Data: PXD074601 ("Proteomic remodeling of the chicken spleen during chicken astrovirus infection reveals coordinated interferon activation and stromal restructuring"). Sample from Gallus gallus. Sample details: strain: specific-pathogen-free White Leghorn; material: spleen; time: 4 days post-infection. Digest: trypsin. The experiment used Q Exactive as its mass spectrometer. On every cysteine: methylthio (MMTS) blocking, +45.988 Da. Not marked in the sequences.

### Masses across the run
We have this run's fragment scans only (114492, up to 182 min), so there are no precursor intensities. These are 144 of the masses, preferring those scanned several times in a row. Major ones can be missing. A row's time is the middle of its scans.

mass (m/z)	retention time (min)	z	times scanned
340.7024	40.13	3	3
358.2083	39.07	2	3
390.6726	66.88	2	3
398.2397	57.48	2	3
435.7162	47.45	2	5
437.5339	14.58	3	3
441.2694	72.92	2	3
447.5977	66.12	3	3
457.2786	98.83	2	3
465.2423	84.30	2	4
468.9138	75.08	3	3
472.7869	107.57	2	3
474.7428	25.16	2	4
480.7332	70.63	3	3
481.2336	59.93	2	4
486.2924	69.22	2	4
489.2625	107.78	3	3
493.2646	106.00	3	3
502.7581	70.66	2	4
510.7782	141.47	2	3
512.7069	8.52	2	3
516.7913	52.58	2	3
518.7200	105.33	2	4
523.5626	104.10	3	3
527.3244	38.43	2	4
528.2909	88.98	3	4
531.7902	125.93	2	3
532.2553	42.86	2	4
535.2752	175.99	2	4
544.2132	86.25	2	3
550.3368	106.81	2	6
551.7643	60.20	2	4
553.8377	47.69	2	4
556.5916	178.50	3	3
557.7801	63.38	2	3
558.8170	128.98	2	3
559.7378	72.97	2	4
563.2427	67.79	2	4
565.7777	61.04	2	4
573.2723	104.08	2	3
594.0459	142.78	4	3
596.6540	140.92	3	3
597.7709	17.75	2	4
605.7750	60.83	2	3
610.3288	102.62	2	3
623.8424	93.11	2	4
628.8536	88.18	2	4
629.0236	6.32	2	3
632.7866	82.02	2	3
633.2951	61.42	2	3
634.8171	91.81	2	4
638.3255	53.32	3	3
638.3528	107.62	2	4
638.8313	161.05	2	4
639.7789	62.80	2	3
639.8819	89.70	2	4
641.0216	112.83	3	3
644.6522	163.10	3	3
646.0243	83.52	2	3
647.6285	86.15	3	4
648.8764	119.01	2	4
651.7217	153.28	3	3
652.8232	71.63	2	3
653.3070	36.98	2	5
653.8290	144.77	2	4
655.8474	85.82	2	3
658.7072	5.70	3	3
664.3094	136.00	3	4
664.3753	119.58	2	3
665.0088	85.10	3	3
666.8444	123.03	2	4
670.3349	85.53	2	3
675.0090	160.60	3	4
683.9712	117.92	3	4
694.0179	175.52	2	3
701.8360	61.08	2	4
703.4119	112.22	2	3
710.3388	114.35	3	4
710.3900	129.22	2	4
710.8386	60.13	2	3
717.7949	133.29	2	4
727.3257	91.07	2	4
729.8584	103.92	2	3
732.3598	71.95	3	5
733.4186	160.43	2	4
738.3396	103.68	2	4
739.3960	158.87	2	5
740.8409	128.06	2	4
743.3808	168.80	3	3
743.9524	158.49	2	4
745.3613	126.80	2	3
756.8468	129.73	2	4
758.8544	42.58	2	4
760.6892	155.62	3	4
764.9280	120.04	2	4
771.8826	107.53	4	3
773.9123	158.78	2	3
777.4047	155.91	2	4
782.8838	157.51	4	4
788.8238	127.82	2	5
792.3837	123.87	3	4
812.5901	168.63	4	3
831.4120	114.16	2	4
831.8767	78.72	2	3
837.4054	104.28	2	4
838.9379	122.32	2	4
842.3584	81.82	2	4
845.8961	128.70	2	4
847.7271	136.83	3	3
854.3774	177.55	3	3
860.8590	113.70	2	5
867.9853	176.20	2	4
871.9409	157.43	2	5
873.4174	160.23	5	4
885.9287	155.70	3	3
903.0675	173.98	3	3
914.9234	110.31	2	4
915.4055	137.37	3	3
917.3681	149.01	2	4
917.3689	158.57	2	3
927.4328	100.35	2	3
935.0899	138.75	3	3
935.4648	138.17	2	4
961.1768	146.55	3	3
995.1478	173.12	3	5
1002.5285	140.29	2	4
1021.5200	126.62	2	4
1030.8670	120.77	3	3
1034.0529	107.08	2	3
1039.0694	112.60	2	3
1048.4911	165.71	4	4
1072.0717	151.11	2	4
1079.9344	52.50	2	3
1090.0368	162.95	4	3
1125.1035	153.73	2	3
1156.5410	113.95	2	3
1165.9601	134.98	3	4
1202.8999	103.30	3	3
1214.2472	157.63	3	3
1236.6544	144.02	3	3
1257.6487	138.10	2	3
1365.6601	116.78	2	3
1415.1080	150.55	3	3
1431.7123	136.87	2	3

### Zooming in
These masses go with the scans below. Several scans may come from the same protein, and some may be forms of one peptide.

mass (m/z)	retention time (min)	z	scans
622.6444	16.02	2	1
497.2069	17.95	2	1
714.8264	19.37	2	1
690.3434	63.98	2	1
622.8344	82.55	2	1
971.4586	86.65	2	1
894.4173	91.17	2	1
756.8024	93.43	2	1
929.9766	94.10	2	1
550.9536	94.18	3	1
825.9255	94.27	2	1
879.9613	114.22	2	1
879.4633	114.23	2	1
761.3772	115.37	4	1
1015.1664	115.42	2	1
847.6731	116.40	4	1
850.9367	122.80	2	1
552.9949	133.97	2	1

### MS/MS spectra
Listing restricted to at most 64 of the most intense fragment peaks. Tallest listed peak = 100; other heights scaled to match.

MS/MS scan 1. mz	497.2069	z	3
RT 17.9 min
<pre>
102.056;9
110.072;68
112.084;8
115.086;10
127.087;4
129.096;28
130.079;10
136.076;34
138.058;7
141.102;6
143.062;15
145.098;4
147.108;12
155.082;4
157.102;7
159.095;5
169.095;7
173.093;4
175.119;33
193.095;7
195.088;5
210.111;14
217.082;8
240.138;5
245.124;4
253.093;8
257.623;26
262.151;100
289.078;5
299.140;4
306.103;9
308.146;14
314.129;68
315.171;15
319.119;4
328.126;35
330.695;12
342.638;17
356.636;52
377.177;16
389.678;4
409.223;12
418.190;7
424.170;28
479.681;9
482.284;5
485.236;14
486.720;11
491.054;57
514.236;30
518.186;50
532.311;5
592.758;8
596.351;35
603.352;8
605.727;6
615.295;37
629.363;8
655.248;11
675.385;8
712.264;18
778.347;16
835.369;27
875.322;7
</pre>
Peak labels: 110.072 Imm-H, 136.076 Imm-Y, 175.119 y1, 195.088 int HG, 245.124 y2-NH3, 253.093 int DH, 257.623 y4++, 262.151 y2, 289.078 b2-NH3, 299.140 y5-H2O++, 306.103 b2, 308.146 y5++, 319.119 b5-H2O++, 328.126 b5++, 356.636 b6++, 377.177 y3, 389.678 y6++, 418.190 y7++, 479.681 b8-H2O++, 486.720 y8++, 514.236 y4, 518.186 b4, 592.758 y10++, 605.727 b10-H2O++, 655.248 b5, 712.264 b6, 778.347 y6, 835.369 y7, 875.322 b7
Possible sequences:
- CRPDHGYTHDSR | 99%

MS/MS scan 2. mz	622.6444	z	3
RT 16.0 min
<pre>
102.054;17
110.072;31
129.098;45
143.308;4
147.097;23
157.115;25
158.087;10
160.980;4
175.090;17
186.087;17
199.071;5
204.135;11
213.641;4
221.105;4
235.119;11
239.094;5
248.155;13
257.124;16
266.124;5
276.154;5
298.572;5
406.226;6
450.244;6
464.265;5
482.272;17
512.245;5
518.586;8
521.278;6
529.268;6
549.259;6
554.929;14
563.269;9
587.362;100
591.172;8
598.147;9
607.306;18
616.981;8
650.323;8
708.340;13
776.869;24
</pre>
Peak labels: 102.054 Imm-E, 110.072 Imm-H, 406.226 y7++, 450.244 b4, 464.265 y4-H2O, 482.272 y4, 521.278 b5, 549.259 y10-NH3++, 650.323 b6, 708.340 y13++, 776.869 y14++
Possible sequences:
- ALQHAETSSESNKPHTK at M+1 | 90%

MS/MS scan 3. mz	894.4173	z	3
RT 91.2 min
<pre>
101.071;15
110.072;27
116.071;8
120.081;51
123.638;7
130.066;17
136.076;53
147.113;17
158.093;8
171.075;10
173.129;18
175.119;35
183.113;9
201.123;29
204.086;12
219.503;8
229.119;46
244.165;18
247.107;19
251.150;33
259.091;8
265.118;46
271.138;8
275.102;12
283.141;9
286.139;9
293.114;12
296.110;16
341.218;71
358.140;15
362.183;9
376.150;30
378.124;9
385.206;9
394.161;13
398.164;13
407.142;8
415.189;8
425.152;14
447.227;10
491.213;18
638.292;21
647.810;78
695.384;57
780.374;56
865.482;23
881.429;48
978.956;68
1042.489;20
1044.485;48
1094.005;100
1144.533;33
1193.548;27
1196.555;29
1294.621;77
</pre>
Peak labels: 101.071 Imm-Q, 136.076 Imm-Y, 158.093 y1-NH3, 175.119 y1, 265.118 a2, 275.102 b2-H2O, 293.114 b2, 362.183 y5++, 376.150 b3-H2O, 394.161 b3, 780.374 y6, 881.429 y7, 978.956 b18++, 1044.485 y8, 1094.005 y19++
Possible sequences:
- EYTVTEPERDGVASTYTGAYQWR at M+2 | 90%

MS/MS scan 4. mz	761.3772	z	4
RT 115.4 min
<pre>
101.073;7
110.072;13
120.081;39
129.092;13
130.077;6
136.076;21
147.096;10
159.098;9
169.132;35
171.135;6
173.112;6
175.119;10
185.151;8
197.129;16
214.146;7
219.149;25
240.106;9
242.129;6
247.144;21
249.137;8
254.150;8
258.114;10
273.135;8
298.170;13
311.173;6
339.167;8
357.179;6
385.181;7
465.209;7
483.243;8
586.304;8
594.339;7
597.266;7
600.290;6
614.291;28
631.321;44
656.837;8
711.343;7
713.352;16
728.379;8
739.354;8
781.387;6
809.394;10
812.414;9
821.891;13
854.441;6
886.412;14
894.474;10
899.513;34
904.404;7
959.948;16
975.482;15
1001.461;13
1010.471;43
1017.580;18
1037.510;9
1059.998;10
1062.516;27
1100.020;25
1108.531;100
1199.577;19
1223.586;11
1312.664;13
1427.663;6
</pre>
Peak labels: 110.072 Imm-H, 120.081 Imm-F, 136.076 Imm-Y, 169.132 int PV-CO, 175.119 y1, 197.129 int PV, 219.149 a2, 247.144 b2, 311.173 int NPV, 357.179 y6++, 385.181 int VGNN, 483.243 y4, 600.290 y10++, 614.291 y5, 631.321 b6, 656.837 y11++, 711.343 b7-NH3, 713.352 y6, 728.379 b7, 739.354 y19+++, 812.414 y7, 821.891 y14++, 886.412 y15++, 959.948 y16++, 975.482 y8, 1001.461 y17-H2O++, 1010.471 y17++, 1059.998 y18++, 1062.516 y9, 1100.020 y19-NH3++, 1108.531 y19++, 1199.577 y10, 1312.664 y11
Possible sequences:
- VFVGNNPVPVTFENTDLHSYVVMNHGR | 99%

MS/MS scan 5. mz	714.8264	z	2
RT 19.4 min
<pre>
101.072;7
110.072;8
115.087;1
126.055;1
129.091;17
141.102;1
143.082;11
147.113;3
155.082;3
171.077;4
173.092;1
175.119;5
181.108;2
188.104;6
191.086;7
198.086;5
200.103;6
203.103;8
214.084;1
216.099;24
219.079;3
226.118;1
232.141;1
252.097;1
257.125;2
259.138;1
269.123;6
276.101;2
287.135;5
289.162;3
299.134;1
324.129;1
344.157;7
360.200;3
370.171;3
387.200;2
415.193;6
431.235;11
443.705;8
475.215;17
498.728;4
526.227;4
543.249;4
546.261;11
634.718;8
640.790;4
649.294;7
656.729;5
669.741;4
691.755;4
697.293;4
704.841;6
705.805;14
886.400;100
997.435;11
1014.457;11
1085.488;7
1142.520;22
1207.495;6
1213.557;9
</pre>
Peak labels: 101.072 Imm-Q, 115.087 int AA-CO, 143.082 int AA, 155.082 int TA-H2O, 173.092 int TA, 175.119 y1, 188.104 a2, 198.086 b2-H2O, 200.103 int AQ, 216.099 b2, 226.118 int QP, 232.141 y2, 257.125 int GAQ, 259.138 a3, 269.123 b3-H2O, 287.135 b3, 289.162 y3, 344.157 b4, 360.200 y4, 387.200 a5, 415.193 b5, 431.235 y5, 443.705 y9++, 498.728 y10-H2O++, 526.227 b6-NH3, 543.249 b6, 546.261 y6, 649.294 y14-NH3++, 886.400 y9, 997.435 y10-NH3, 1014.457 y10, 1085.488 y11, 1142.520 y12, 1213.557 y13
Possible sequences:
- NTAGAQPQDDAAGGR | 99%

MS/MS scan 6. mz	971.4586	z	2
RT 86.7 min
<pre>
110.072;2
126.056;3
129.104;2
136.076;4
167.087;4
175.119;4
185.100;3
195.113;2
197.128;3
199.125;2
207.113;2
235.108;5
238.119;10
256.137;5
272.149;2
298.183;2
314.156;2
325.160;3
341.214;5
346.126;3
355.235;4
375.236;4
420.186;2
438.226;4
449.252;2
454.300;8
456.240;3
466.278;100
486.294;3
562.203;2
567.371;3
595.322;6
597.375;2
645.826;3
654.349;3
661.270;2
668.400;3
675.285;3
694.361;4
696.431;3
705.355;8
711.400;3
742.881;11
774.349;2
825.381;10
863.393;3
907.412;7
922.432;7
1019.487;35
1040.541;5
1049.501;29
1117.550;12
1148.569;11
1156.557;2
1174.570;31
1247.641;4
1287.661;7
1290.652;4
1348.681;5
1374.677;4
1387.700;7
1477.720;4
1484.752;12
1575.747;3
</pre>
Peak labels: 136.076 Imm-Y, 175.119 y1, 207.113 a2, 235.108 b2, 375.236 y3, 705.355 y7, 907.412 y9, 1117.550 y11, 1156.557 y12-H2O, 1174.570 y12, 1287.661 y13, 1374.677 y14
Possible sequences:
- YAMSNSIGPISDGSADISR at M+1 | 99%

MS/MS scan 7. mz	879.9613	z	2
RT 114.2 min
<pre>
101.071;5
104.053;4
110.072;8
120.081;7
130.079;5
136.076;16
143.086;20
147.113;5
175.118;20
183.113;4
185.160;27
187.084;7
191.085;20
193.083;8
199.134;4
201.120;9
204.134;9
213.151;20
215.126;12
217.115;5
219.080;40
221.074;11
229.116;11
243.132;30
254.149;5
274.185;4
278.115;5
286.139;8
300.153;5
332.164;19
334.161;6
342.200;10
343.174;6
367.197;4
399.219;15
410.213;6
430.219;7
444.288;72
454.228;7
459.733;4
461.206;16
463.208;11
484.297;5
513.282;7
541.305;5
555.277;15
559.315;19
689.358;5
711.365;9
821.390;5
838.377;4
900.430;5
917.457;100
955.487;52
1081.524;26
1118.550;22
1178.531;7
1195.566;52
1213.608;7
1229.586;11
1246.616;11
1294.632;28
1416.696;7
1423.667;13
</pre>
Peak labels: 101.071 Imm-Q, 120.081 Imm-F, 136.076 Imm-Y, 147.113 y1, 204.134 y2, 286.139 int VEG, 300.153 int EGI, 342.200 b3, 367.197 y3, 399.219 b4, 454.228 y4, 555.277 y5, 711.365 y7, 955.487 y9, 1118.550 y10, 1229.586 y11-NH3, 1246.616 y11
Possible sequences:
- IVEGIQYPFGVTSYGK at M+1 | 98%

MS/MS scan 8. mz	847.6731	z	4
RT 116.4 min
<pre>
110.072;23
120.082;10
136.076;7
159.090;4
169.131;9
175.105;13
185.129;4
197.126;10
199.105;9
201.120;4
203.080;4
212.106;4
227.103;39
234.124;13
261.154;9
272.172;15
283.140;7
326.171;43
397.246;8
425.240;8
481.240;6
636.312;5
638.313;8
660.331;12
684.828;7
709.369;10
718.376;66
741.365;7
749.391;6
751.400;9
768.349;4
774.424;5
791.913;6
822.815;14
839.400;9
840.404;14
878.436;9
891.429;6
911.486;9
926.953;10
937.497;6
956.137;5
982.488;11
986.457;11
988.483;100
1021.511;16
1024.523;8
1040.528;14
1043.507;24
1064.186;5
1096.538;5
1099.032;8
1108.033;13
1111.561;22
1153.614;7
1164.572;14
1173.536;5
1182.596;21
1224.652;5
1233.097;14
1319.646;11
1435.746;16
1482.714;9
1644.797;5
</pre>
Peak labels: 110.072 Imm-H, 136.076 Imm-Y, 169.131 a2, 197.126 b2, 227.103 int PE, 326.171 b3, 397.246 a4, 425.240 b4, 638.313 y6, 660.331 y13++, 751.400 y7, 937.497 y9, 956.137 y27+++, 986.457 y18-NH3++, 988.483 y28+++, 1021.511 y29+++, 1024.523 y10, 1043.507 y19++, 1099.032 y20-H2O++, 1108.033 y20++, 1111.561 y11, 1164.572 y21++, 1182.596 y12, 1233.097 y22++, 1319.646 y13, 1482.714 y14, 1644.797 y31++
Possible sequences:
- VPEVPSGASVHIEPYTELYHASSSVITSSSTR | 99%

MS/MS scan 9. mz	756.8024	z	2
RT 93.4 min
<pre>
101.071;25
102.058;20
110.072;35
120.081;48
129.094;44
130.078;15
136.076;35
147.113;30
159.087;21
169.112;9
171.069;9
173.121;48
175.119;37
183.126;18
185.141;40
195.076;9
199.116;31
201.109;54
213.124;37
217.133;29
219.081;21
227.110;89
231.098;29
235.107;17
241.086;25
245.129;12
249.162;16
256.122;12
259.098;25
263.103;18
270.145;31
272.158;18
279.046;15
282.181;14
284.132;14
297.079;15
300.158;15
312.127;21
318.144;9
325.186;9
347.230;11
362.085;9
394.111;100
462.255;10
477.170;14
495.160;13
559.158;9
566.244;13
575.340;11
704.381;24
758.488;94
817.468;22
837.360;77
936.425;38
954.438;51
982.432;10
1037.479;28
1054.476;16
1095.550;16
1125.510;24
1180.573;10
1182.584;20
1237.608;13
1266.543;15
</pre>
Peak labels: 175.119 y1, 362.085 b3, 559.158 b5-H2O, 566.244 y4, 837.360 y7, 936.425 y8, 1037.479 y9, 1266.543 y11
Possible sequences:
- CPDNTVGVDCIER | 90%

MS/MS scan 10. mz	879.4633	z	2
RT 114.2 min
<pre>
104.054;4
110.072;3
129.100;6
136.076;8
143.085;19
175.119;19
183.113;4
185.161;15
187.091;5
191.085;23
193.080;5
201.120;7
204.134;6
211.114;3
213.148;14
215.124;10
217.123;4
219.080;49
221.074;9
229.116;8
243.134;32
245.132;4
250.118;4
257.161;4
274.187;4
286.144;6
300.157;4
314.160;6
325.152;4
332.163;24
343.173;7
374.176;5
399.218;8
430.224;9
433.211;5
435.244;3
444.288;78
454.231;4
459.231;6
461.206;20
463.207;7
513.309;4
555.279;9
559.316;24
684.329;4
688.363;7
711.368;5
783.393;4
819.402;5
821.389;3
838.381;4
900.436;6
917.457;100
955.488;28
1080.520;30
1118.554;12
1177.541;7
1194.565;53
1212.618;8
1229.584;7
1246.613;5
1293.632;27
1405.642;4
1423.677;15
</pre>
Peak labels: 136.076 Imm-Y, 204.134 y2, 454.231 y4, 555.279 y5, 711.368 y7, 955.488 y9, 1118.554 y10, 1229.584 y11-NH3, 1246.613 y11
Possible sequences:
- IVEGIQYPFGVTSYGK | 90%

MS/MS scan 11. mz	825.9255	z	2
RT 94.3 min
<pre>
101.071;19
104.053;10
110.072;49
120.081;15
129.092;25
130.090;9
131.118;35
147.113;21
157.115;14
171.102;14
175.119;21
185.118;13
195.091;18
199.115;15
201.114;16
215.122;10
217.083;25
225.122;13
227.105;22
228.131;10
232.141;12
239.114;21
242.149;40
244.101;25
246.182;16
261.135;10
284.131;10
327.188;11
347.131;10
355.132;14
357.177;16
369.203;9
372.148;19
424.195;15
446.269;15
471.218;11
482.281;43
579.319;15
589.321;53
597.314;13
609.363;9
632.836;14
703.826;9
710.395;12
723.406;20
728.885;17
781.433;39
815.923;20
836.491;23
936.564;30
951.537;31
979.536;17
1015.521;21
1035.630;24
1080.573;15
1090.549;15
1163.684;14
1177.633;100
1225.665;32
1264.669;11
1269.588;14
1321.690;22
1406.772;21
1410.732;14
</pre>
Peak labels: 110.072 Imm-H, 175.119 y1, 217.083 b2, 232.141 y2, 242.149 int GIA, 482.281 y4, 589.321 y11++, 597.314 y5, 632.836 y12++, 710.395 y6, 781.433 y7, 951.537 y9, 1080.573 y10, 1177.633 y11, 1264.669 y12, 1321.690 y13
Possible sequences:
- TDLGSPEGIALDHLGR | 99%

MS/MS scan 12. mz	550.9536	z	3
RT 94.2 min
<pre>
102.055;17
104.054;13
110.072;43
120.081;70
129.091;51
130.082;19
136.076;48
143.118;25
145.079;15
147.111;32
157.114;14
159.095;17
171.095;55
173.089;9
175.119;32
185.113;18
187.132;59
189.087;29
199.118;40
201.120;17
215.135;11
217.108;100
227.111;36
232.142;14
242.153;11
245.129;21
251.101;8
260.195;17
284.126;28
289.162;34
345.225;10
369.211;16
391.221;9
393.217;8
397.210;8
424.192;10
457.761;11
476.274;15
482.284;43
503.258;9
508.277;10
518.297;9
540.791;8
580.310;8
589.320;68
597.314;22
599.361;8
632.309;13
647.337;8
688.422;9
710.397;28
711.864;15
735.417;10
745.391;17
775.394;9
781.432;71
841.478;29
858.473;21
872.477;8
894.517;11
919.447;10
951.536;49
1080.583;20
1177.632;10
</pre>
Same neutral mass as scan 11, in a different charge state and at about the same time. The peaks in common include that scan's y4, y5, y6, y7, y9, y10, y11 and y11++.
Peak labels: 102.055 Imm-E, 110.072 Imm-H, 175.119 y1, 189.087 a2, 232.142 y2, 242.153 int GIA, 284.126 int PEG, 345.225 y3, 391.221 y7++, 397.210 int PEGI, 476.274 y9++, 482.284 y4, 540.791 y10++, 580.310 y11-H2O++, 589.320 y11++, 597.314 y5, 710.397 y6, 775.394 y15++, 781.432 y7, 894.517 y8, 951.536 y9, 1080.583 y10, 1177.632 y11
Possible sequences:
- TDLGSPEGIALDHLGR | 99%

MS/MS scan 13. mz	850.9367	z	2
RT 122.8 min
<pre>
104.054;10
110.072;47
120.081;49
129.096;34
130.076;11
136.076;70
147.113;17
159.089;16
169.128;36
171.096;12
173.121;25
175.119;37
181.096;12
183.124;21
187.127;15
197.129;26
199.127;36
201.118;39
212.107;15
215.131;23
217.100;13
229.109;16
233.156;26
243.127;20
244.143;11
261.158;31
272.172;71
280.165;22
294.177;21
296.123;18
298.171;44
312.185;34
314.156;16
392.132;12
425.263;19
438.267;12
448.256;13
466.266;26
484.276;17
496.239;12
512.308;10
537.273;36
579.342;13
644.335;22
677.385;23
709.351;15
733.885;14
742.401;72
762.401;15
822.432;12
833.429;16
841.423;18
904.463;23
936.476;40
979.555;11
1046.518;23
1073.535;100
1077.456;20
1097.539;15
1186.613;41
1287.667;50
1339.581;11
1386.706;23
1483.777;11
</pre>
Peak labels: 110.072 Imm-H, 136.076 Imm-Y, 175.119 y1, 296.123 b3-H2O, 496.239 b5-H2O, 537.273 y8++, 644.335 y10++, 709.351 y5, 733.885 y12-NH3++, 742.401 y12++, 822.432 y6, 841.423 p-H2O++, 936.476 y7, 1073.535 y8, 1186.613 y9, 1287.667 y10, 1483.777 y12
Possible sequences:
- DTPVTIHNLEEYLR at M+1 | 99%

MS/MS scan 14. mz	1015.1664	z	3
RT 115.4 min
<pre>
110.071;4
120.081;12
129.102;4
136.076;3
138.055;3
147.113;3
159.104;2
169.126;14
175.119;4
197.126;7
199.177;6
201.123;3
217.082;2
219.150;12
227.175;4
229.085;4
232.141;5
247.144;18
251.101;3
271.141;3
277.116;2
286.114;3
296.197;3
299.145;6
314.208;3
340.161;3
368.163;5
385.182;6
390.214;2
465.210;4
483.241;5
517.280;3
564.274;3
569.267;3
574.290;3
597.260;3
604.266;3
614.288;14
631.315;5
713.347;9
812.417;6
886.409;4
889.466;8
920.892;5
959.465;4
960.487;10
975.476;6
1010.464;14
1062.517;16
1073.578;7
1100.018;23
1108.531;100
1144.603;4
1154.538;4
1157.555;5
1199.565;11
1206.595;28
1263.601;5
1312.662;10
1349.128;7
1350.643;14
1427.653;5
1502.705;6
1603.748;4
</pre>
Peak labels: 110.071 Imm-H, 120.081 Imm-F, 136.076 Imm-Y, 175.119 y1, 197.126 int PV, 201.123 int VT, 217.082 int TD, 219.150 a2, 232.141 y2, 247.144 b2, 251.101 int SY, 271.141 int VGN, 277.116 int FE, 286.114 int GNN, 296.197 int VPV, 385.182 int VGNN, 483.241 y4, 517.280 b5, 574.290 int PVTFE, 597.260 y5-NH3, 614.288 y5, 631.315 b6, 713.347 y6, 812.417 y7, 886.409 y15++, 975.476 y8, 1010.464 y17++, 1062.517 y9, 1100.018 y19-NH3++, 1108.531 y19++, 1199.565 y10, 1206.595 y21++, 1263.601 y22++, 1312.662 y11, 1349.128 y24++
Possible sequences:
- VFVGNNPVPVTFENTDLHSYVVMNHGR at M+1 | 99%

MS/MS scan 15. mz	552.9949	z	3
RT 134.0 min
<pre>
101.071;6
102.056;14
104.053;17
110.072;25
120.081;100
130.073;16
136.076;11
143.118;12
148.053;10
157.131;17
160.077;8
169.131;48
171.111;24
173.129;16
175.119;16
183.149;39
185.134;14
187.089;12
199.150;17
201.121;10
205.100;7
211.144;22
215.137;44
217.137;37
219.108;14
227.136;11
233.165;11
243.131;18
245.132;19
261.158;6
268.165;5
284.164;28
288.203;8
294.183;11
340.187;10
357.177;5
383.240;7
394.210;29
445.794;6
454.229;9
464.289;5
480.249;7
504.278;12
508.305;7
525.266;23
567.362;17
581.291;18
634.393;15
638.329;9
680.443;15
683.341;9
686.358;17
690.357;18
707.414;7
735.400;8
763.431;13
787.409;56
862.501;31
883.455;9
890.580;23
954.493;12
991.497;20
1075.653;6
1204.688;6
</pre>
Peak labels: 102.056 Imm-E, 110.072 Imm-H, 215.137 a2, 243.131 b2, 340.187 b3, 383.240 y3, 445.794 y8++, 567.362 y5, 680.443 y6, 763.431 y14-H2O++, 890.580 y8, 1075.653 y10, 1204.688 y11
Possible sequences:
- LEPLENAPLLALVHK | 99%

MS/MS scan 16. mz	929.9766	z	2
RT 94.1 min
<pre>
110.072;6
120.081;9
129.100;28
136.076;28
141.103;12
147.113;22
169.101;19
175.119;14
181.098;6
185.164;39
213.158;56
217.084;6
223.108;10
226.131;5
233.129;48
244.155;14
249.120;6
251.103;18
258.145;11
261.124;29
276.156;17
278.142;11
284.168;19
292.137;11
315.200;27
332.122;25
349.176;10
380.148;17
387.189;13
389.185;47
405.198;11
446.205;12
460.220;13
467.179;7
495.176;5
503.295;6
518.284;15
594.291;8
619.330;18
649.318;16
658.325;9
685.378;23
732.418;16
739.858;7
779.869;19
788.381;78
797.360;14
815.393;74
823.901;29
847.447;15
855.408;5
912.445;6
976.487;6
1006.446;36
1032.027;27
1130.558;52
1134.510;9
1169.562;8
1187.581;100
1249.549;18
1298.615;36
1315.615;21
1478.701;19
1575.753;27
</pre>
Peak labels: 136.076 Imm-Y, 147.113 y1, 185.164 a2, 213.158 b2, 233.129 int PY-CO, 258.145 y2-H2O, 261.124 int PY, 276.156 y2, 387.189 y3-H2O, 389.185 int PYQ, 405.198 y3, 446.205 int PYQG, 460.220 int APYQ, 518.284 y4, 594.291 y11++, 619.330 y5, 649.318 y12-H2O++, 658.325 y12++, 732.418 y6, 739.858 y13++, 779.869 y14-NH3++, 788.381 y14++, 815.393 y15-NH3++, 823.901 y15++, 847.447 y7, 976.487 y8, 1130.558 y10, 1169.562 y11-H2O, 1187.581 y11, 1298.615 y12-NH3, 1478.701 y13, 1575.753 y14
Possible sequences:
- LVAPYQGPGEDLTLEEK | 99%
Another precursor seems to contribute: TDDYLDQPCQETINR [z=2] - 175.119 y1, 217.084 b2, 495.176 b4, 503.295 y4, 1006.446 y8, 1134.510 y9

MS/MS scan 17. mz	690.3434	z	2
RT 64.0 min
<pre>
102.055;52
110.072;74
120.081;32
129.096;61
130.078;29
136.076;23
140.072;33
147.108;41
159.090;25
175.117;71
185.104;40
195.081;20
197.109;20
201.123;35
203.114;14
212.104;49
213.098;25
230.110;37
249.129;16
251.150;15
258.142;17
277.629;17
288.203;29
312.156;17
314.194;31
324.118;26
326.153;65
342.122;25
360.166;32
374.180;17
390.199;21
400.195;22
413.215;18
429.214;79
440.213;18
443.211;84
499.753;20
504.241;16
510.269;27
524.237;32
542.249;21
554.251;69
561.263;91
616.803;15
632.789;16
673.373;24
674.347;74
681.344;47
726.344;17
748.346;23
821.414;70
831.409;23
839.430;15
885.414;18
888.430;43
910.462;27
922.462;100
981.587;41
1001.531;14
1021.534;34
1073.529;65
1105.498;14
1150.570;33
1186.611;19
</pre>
Peak labels: 102.055 Imm-E, 120.081 Imm-F, 212.104 b2-H2O, 230.110 b2, 258.142 y2-H2O, 390.199 y3, 440.213 b4-H2O, 504.241 y4, 542.249 b5-NH3, 561.263 y5, 674.347 y6, 681.344 p-H2O++, 821.414 y7, 922.462 y8, 1021.534 y9, 1150.570 y10
Possible sequences:
- QTEVTFLGNNEK | 99%
Another precursor seems to contribute: RHEMPPHIYAITDTAYR [z=3] - 175.117 y1, 510.269 y4, 554.251 b4, 726.344 y6, 839.430 y7, 885.414 b7, 910.462 y8, 1073.529 y9, 1186.611 y10

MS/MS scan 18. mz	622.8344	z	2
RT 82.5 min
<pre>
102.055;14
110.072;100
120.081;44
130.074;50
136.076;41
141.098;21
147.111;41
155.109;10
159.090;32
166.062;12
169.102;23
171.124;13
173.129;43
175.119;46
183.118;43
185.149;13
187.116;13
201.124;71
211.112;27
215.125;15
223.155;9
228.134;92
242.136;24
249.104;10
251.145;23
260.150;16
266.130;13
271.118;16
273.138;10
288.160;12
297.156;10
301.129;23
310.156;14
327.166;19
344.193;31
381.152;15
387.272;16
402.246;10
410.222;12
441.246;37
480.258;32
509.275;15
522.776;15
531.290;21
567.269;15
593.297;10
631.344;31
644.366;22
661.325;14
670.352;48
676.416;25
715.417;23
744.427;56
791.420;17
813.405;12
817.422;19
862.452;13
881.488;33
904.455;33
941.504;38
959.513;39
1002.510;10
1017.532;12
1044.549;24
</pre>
Peak labels: 102.055 Imm-E, 110.072 Imm-H, 136.076 Imm-Y, 173.129 a2, 175.119 y1, 201.124 b2, 387.272 y3, 441.246 y7++, 522.776 y8++, 631.344 y5, 744.427 y6, 881.488 y7, 1044.549 y8
Possible sequences:
- SIYHLEDIVR | 99%

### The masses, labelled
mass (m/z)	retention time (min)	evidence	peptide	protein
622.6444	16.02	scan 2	ALQHAETSSESNKPHTK at M+1	TRIP12
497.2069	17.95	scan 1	CRPDHGYTHDSR	TRIP12
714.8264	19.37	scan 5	NTAGAQPQDDAAGGR	TRIP12
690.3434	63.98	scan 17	QTEVTFLGNNEK	NID1
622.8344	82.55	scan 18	SIYHLEDIVR	TRIP12
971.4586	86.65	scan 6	YAMSNSIGPISDGSADISR at M+1	NID1
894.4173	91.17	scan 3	EYTVTEPERDGVASTYTGAYQWR at M+2	NID1
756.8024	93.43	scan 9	CPDNTVGVDCIER	NID1
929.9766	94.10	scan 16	LVAPYQGPGEDLTLEEK	NID1
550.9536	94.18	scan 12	TDLGSPEGIALDHLGR	NID1
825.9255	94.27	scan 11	TDLGSPEGIALDHLGR	NID1
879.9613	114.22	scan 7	IVEGIQYPFGVTSYGK at M+1	NID1
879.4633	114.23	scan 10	IVEGIQYPFGVTSYGK	NID1
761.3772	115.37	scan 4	VFVGNNPVPVTFENTDLHSYVVMNHGR	NID1
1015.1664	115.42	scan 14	VFVGNNPVPVTFENTDLHSYVVMNHGR at M+1	NID1
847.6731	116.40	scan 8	VPEVPSGASVHIEPYTELYHASSSVITSSSTR	NID1
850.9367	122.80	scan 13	DTPVTIHNLEEYLR at M+1	TRIP12
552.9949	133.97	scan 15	LEPLENAPLLALVHK	TRIP12

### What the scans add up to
- Scans 1, 2, 5, 13, 15 and 18: 6 peptides of E3 ubiquitin-protein ligase (TRIP12, A0A8V0ZV74). These scans cover residues 19-33, 134-150, 1280-1294, 1821-1830, 1883-1896 and 1956-1967 of its 2065 residues.
- Scans 3, 4, 6, 7, 8, 9, 10, 11, 12, 14, 16 and 17: 9 peptides of Nidogen 1 (NID1, A0A8V0Y357). These scans cover residues 150-166, 448-474, 525-536, 562-616, 657-675, 1022-1037, 1150-1165 and 1238-1250 of its 1251 residues.